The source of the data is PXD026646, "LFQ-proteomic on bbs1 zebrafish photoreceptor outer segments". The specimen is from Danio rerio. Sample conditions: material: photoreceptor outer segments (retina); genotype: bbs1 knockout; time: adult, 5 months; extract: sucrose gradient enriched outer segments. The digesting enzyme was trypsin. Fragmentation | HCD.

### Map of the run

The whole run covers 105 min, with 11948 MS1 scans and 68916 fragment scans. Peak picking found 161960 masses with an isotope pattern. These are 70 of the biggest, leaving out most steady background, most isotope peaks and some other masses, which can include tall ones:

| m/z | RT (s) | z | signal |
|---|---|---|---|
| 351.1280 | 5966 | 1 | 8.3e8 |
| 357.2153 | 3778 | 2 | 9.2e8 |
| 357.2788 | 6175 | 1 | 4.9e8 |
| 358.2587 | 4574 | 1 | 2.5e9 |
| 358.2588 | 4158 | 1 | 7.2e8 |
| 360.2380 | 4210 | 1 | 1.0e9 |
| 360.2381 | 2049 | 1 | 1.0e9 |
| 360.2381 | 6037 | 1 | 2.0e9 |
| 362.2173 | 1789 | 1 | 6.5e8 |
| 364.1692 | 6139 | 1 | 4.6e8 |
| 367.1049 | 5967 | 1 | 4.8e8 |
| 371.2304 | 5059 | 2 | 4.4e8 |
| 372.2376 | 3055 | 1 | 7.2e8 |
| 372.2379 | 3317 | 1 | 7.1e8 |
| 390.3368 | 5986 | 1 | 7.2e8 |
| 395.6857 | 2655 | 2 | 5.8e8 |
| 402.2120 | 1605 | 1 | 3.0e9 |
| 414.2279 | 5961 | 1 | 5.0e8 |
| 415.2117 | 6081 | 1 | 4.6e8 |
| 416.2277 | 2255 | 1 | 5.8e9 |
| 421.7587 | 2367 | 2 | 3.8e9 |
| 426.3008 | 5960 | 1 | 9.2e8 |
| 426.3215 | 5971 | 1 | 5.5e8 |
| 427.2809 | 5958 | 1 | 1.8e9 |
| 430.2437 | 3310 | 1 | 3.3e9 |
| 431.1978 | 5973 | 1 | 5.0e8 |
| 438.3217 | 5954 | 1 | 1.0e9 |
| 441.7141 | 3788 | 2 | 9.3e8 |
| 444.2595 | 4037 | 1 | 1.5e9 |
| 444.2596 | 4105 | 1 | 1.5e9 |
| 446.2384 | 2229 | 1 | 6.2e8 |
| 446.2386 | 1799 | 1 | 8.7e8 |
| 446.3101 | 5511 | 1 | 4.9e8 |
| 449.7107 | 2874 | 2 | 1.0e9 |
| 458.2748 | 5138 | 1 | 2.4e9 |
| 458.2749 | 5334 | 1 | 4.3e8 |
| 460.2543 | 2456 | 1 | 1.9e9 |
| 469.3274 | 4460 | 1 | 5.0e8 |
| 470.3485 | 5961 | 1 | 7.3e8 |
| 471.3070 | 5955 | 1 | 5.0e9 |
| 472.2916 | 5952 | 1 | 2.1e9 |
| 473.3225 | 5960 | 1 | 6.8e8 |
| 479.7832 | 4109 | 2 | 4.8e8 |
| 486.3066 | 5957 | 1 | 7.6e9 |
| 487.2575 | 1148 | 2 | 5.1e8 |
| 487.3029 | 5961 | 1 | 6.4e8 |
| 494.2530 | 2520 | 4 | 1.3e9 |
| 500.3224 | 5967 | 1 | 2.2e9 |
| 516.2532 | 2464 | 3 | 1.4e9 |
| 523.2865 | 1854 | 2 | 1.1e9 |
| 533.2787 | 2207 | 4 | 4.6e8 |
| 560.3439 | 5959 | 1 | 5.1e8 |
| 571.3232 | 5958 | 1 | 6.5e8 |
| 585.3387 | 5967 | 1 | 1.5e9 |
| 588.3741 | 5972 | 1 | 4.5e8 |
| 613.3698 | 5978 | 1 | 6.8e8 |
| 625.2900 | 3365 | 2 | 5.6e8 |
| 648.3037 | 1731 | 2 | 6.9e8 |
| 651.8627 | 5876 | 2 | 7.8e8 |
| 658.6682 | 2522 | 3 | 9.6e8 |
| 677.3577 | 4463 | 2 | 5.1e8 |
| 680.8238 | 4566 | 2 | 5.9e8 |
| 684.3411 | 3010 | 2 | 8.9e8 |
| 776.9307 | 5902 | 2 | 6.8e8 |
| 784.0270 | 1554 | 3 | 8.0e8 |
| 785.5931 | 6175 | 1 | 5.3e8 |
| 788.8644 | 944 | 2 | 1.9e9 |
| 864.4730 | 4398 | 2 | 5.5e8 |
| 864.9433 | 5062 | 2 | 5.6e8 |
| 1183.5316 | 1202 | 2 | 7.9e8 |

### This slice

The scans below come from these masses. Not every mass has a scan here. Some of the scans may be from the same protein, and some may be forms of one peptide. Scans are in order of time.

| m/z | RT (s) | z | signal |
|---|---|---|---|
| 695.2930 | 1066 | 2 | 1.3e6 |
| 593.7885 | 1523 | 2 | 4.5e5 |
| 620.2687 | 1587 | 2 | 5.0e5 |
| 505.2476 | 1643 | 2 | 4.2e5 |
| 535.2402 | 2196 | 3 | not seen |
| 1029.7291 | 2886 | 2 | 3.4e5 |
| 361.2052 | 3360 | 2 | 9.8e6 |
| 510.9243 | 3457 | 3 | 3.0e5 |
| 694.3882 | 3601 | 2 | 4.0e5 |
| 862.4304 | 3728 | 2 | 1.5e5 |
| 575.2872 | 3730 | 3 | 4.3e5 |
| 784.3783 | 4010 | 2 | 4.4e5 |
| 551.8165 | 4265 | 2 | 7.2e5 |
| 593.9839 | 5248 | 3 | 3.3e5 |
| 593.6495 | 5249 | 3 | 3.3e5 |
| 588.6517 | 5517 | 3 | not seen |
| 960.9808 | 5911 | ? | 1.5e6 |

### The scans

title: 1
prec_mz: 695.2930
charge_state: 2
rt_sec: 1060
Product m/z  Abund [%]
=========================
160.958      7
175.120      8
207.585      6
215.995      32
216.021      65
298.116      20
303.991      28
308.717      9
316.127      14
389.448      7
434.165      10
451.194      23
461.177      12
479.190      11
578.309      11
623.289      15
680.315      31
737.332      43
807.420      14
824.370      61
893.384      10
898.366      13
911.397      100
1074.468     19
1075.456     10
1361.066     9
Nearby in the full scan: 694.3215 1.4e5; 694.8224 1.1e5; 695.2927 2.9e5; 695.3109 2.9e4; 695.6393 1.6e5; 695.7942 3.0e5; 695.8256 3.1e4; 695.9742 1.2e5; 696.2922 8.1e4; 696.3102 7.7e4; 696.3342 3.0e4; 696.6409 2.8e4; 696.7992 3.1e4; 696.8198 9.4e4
Fragment assignments: 175.120: y1 +R | 623.289: y6 | 680.315: y7 +G | 737.332: y8 +G | 824.370: y9 +S | 911.397: y10 +S | 1074.468: y11 +Y | 316.127: b5 | 479.190: b6 +Y | 893.384: y10-H2O | 298.116: b5-H2O | 461.177: b6-H2O | 451.194: a6
Peptide call: SGGGGYSSGGGGGYNR, probability 90%
Protein: Cold-inducible RNA-binding protein A (cirbpa, Q566W6)

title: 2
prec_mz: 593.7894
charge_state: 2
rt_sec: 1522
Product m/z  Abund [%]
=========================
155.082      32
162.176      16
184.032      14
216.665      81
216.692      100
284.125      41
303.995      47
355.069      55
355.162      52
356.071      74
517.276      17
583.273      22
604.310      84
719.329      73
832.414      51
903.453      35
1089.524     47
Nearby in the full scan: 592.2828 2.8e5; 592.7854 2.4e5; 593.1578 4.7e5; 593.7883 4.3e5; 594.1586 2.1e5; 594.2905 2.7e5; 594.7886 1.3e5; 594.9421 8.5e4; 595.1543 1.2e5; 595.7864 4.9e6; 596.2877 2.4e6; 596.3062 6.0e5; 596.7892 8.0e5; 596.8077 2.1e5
Fragment assignments: 517.276: y5 | 604.310: y6 +S | 719.329: y7 +D | 832.414: y8 +L | 903.453: y9 +A | 1089.524: y11 +GE | 155.082: b2 +PG | 284.125: b3 +E | 355.162: b4 +A | 583.273: b6 +LD
Peptide call: PGEALDSPTGSR, probability 99%
Protein: SH3 and multiple ankyrin repeat domains protein 2 isoform X1 (shank2b, A0A8M9P6G4)

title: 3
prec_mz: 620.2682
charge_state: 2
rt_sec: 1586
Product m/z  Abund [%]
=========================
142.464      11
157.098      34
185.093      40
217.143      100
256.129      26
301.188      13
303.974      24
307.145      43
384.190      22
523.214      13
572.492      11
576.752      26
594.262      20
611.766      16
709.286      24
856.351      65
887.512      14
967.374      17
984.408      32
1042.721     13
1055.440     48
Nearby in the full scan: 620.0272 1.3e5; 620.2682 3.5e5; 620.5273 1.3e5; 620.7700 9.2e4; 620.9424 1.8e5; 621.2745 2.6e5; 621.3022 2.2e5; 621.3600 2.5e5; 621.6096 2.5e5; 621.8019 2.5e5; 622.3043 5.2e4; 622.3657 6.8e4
Fragment assignments: 307.145: y2 +C(cam)K | 523.214: y4 +SE | 594.262: y5 +A | 709.286: y6 +D | 856.351: y7 +F | 984.408: y8 +Q | 1055.440: y9 +A | 576.752: y10 2+ +P | 185.093: b2 +SP | 256.129: b3 +A | 384.190: b4 +Q | 967.374: y8-NH3 | 157.098: a2 | 611.766: prec-NH3 2+
Peptide call: SPAQFDASEC(cam)K, probability 99%
Protein: Annexin (anxa11b, Q804G3)

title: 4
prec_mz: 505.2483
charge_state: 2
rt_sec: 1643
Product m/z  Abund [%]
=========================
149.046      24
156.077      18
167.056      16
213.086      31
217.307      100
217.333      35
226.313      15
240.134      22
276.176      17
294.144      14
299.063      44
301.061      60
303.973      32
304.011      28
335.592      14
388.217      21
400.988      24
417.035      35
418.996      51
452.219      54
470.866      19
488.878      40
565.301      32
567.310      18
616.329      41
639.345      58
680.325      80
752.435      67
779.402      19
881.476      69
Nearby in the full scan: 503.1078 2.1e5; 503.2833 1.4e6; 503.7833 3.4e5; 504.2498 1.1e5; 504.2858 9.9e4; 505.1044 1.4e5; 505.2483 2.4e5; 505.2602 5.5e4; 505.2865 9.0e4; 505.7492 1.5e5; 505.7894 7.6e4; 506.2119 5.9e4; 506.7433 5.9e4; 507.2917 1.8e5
Fragment assignments: 452.219: y4 | 565.301: y5 +I | 680.325: y6 +D | 779.402: y7 +V | 388.217: y4-CH4SO | 616.329: y6-CH4SO | 213.086: b2-H2O
Peptide call: ETVDISM(ox)AK, probability 99%
Protein: Annexin (anxa11b, Q804G3)

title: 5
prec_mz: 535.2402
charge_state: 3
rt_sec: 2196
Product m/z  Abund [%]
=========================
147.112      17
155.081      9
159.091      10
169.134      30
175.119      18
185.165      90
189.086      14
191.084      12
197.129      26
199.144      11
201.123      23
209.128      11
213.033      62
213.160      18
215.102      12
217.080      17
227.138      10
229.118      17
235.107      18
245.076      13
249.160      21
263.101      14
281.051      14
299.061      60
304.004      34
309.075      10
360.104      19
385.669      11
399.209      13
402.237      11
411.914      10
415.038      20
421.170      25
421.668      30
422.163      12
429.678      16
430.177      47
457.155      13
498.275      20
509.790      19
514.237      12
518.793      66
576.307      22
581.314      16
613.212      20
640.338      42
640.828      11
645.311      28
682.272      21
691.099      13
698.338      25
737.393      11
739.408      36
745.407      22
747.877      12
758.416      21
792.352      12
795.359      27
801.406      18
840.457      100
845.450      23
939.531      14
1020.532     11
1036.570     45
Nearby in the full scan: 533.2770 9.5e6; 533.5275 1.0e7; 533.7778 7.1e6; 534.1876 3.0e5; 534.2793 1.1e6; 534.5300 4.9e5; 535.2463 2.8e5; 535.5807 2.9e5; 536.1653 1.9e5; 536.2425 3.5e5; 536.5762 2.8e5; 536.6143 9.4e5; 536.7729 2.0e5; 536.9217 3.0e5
Fragment assignments: no assignments
Peptide call: no confident match

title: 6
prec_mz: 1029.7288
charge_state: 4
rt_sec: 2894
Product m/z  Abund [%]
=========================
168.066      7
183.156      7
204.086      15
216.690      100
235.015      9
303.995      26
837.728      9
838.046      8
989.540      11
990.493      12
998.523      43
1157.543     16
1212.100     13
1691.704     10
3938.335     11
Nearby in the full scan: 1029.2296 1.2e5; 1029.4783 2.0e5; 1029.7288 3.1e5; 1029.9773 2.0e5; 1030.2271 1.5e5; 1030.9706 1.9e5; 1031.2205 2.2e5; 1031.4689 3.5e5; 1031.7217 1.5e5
Fragment assignments: 989.540: y10 | 998.523: y19 2+ | 1212.100: y23 2+ | 1691.704: b16
Peptide call: SEDNSLSEGERDEGVSPDNTPGELRDPNQPAPTNPPAPK selected as M+2, probability 60%
Protein: SH3 and multiple ankyrin repeat domains protein 2 isoform X1 (shank2b, A0A8M9P6G4), if the peptide is right

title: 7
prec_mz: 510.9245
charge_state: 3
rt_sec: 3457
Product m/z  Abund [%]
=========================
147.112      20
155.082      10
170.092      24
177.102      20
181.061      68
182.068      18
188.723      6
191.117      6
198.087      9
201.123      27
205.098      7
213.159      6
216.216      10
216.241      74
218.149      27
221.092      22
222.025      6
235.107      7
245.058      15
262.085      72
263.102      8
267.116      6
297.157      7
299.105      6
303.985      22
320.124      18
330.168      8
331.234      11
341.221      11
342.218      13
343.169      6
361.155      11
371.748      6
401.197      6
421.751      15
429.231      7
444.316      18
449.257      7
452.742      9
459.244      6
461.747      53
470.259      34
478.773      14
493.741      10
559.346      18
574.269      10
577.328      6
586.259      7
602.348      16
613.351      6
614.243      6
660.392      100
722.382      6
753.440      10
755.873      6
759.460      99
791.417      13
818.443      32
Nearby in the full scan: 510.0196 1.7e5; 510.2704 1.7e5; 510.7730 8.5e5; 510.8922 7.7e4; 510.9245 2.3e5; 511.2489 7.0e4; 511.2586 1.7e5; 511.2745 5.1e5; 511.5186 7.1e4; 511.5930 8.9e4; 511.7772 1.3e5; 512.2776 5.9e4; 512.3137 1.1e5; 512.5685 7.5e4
Fragment assignments: no assignments
Peptide call: not identified
A peptide near this m/z would explain some peaks: NM(ox)VTDLLAK, charge 2, m/z 510.77; its peaks: 147.112: y1 | 218.149: y2 | 262.085: b2 | 331.234: y3 | 361.155: b3 | 444.316: y4 | 559.346: y5 | 660.392: y6 | 759.460: y7

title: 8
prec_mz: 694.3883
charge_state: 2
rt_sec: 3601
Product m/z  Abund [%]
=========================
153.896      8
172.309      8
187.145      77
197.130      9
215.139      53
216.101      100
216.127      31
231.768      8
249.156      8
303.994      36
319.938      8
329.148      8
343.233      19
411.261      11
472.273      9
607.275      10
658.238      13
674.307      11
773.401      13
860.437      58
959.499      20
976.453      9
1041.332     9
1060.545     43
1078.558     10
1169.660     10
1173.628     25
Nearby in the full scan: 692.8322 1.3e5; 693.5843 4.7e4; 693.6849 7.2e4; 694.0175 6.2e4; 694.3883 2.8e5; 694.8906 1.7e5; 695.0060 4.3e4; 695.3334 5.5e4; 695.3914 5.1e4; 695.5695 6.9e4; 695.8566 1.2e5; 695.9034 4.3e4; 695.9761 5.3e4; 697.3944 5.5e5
Fragment assignments: 343.233: y3 +PVK | 472.273: y4 +E | 773.401: y7 +SVD | 860.437: y8 +S | 959.499: y9 +V | 1060.545: y10 +T | 1173.628: y11 +I | 215.139: b2 +TI | 197.130: b2-H2O | 411.261: b4-H2O | 187.145: a2
Peptide call: TIITVSSVDEPVK, probability 99%
Protein: SH3 and multiple ankyrin repeat domains protein 2 isoform X1 (shank2b, A0A8M9P6G4)

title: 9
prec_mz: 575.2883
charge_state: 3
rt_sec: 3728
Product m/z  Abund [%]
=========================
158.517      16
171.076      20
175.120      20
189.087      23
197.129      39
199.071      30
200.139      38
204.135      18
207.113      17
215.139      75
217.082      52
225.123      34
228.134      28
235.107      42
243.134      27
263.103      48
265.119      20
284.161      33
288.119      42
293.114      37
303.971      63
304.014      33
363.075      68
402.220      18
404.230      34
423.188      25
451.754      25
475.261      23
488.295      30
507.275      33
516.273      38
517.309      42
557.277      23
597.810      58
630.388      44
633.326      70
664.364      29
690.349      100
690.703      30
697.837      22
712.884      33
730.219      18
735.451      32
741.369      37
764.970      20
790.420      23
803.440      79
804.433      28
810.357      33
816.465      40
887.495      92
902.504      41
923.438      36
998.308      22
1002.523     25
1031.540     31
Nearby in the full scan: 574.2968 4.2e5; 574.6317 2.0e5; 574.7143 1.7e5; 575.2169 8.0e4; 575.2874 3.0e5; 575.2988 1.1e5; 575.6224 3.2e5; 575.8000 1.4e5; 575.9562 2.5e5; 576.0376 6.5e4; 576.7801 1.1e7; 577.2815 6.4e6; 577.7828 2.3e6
Fragment assignments: 175.120: y1 +R | 488.295: y4 +ANK | 690.349: y6 +SD | 803.440: y7 +L | 402.220: y7 2+ | 902.504: y8 +V | 451.754: y8 2+ | 1031.540: y9 +E | 516.273: y9 2+ | 597.810: y10 2+ +Y | 633.326: y11 2+ +A | 697.837: y12 2+ +E | 741.369: y13 2+ +S | 243.134: b2 +EL | 507.275: y9-H2O 2+ | 225.123: b2-H2O | 215.139: a2 | 288.119: int SEA
Peptide call: ELSEAYEVLSDANKR, probability 99%
Protein: DnaJ heat shock protein family (Hsp40) member B6a (dnajb6a, Q6DHR2)
Probably mixed in: FDAGELITQR, charge 2, m/z 575.30; its peaks: 263.103: b2 | 517.309: y4 | 630.388: y5 | 887.495: y8 | 1002.523: y9

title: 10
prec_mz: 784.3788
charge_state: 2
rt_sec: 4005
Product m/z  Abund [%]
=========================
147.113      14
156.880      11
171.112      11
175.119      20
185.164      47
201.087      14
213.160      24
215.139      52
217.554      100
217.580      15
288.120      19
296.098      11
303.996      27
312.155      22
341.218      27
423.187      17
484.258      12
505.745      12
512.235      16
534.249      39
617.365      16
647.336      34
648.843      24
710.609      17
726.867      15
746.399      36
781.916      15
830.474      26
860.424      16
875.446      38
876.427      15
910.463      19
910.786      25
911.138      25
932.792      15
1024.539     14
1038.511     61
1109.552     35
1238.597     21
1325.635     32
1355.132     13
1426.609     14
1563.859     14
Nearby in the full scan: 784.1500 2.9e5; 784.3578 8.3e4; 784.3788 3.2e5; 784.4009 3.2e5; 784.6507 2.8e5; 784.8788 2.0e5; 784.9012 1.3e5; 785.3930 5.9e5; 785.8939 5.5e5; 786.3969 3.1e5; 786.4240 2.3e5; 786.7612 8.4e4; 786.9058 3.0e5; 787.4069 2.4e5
Relative to scan 9, the neutral mass is about 156.10 Da lighter. Moved by the same mass: scan 9's y6 to 534.249 (y5 here), y7 to 647.336 (y6 here), y8 to 746.399 (y7 here), y9 to 875.446 (y8 here).
Fragment assignments: 147.113: y1 +K | 534.249: y5 | 647.336: y6 +L | 746.399: y7 +V | 875.446: y8 +E | 1038.511: y9 +Y | 1109.552: y10 +A | 1238.597: y11 +E | 1325.635: y12 +S | 312.155: b3-H2O | 512.235: b5-H2O | 215.139: a2 | 288.120: int SEA
Peptide call: ELSEAYEVLSDANK, probability 99%
Protein: DnaJ heat shock protein family (Hsp40) member B6a (dnajb6a, Q6DHR2)

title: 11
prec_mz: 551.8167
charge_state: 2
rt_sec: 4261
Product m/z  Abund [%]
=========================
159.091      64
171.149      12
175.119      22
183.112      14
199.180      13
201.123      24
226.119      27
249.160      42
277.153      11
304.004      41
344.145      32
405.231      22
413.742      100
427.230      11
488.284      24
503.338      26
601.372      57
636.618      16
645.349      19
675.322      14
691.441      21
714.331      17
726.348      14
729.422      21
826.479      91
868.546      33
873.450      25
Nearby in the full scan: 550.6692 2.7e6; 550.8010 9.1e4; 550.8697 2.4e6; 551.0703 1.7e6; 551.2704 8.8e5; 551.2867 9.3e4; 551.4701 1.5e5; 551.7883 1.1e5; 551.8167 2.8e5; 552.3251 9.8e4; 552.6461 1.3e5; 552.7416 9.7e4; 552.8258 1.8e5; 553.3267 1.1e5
Fragment assignments: 175.119: y1 +R | 488.284: y4 +LAE | 601.372: y5 +L | 729.422: y6 +Q | 826.479: y7 +P | 413.742: y7 2+ | 277.153: b2 +YL | 405.231: y7-NH3 2+ | 249.160: a2 | 226.119: int PQ
Peptide call: YLPQLLAER, probability 99%
Protein: KH domain-containing, RNA-binding, signal transduction-associated protein 1 (khdrbs1b, Q6NW62)

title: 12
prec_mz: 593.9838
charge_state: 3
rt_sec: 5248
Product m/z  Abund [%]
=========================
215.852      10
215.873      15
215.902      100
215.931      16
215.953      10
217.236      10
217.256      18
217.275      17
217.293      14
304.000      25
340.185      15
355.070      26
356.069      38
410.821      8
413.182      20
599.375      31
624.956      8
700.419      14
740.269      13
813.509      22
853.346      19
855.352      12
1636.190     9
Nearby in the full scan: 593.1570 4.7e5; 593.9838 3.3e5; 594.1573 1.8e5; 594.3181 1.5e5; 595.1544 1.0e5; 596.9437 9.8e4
Fragment assignments: 599.375: y5 | 700.419: y6 +T | 813.509: y7 +L | 740.269: b6 | 853.346: b7 +I | 340.185: int PLE
Peptide call: M(ox)DPHENILLTPLEIK selected as M+1, probability 90%
Protein: Gamma-aminobutyric acid receptor subunit beta-2 isoform X1 (gabrb2b, A0AC58IBJ9)

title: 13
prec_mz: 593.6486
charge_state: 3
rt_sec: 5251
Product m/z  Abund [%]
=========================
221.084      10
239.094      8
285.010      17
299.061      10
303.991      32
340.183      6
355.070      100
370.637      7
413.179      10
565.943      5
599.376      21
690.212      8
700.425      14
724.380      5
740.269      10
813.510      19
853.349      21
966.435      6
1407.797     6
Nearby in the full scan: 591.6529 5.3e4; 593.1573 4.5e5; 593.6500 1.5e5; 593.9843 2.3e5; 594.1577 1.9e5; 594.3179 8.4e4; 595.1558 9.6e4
Fragment assignments: 599.376: y5 | 700.425: y6 +T | 813.510: y7 +L | 740.269: b6 | 370.637: b6 2+ | 853.349: b7 +I | 966.435: b8 +L
Peptide call: M(ox)DPHENILLTPLEIK, probability 90%
Protein: Gamma-aminobutyric acid receptor subunit beta-2 isoform X1 (gabrb2b, A0AC58IBJ9)

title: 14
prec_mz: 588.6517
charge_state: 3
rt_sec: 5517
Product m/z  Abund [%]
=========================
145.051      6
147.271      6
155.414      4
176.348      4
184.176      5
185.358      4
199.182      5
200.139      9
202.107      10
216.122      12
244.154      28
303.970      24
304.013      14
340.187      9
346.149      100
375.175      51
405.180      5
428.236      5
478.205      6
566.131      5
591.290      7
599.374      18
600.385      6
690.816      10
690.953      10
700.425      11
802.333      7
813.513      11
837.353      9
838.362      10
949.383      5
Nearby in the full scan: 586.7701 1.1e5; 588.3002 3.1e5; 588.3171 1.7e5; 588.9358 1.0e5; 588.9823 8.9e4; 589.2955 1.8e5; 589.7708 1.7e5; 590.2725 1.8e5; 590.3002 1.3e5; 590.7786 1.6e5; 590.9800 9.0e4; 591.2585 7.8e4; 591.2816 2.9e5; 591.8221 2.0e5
Fragment assignments: 599.374: y5 | 700.425: y6 +T | 813.513: y7 +L | 837.353: b7 | 838.362: b7 M+1
Peptide call: MDPHENILLTPLEIK selected as M+1, probability 85%
Protein: Gamma-aminobutyric acid receptor subunit beta-2 isoform X1 (gabrb2b, A0AC58IBJ9)

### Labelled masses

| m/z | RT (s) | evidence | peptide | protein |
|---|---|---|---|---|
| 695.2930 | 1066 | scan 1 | SGGGGYSSGGGGGYNR | cirbpa |
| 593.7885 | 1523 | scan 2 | PGEALDSPTGSR | shank2b |
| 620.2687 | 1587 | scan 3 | SPAQFDASEC(cam)K | anxa11b |
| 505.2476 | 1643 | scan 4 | ETVDISM(ox)AK | anxa11b |
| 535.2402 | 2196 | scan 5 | unknown | - |
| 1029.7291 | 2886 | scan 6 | SEDNSLSEGERDEGVSPDNTPGELRDPNQPAPTNPPAPK selected as M+2 (uncertain) | shank2b, if the peptide is right |
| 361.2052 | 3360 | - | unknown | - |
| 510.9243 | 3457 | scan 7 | unknown | - |
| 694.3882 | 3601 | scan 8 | TIITVSSVDEPVK | shank2b |
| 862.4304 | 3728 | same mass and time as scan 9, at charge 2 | ELSEAYEVLSDANKR | dnajb6a |
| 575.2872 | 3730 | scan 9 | ELSEAYEVLSDANKR | dnajb6a |
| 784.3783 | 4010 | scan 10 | ELSEAYEVLSDANK | dnajb6a |
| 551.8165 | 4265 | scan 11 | YLPQLLAER | khdrbs1b |
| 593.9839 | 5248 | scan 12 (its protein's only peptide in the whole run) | M(ox)DPHENILLTPLEIK selected as M+1 | gabrb2b (rests on one peptide) |
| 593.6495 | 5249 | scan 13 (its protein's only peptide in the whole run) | M(ox)DPHENILLTPLEIK | gabrb2b (rests on one peptide) |
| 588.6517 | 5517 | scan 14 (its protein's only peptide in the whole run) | MDPHENILLTPLEIK selected as M+1 | gabrb2b (rests on one peptide) |
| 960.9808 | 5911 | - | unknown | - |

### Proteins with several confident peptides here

- Scans 2 and 8: 2 peptides of SH3 and multiple ankyrin repeat domains protein 2 isoform X1 (shank2b, A0A8M9P6G4). These scans cover residues 1357-1369 and 1615-1626 of its 1810 residues. Scan 6 may belong here too.
- Scans 3 and 4: 2 peptides of Annexin (anxa11b, Q804G3). These scans cover residues 252-262 and 330-338 of its 485 residues.
- Scans 9 and 10: 2 peptides of DnaJ heat shock protein family (Hsp40) member B6a (dnajb6a, Q6DHR2). These scans cover residues 48-62 of its 316 residues.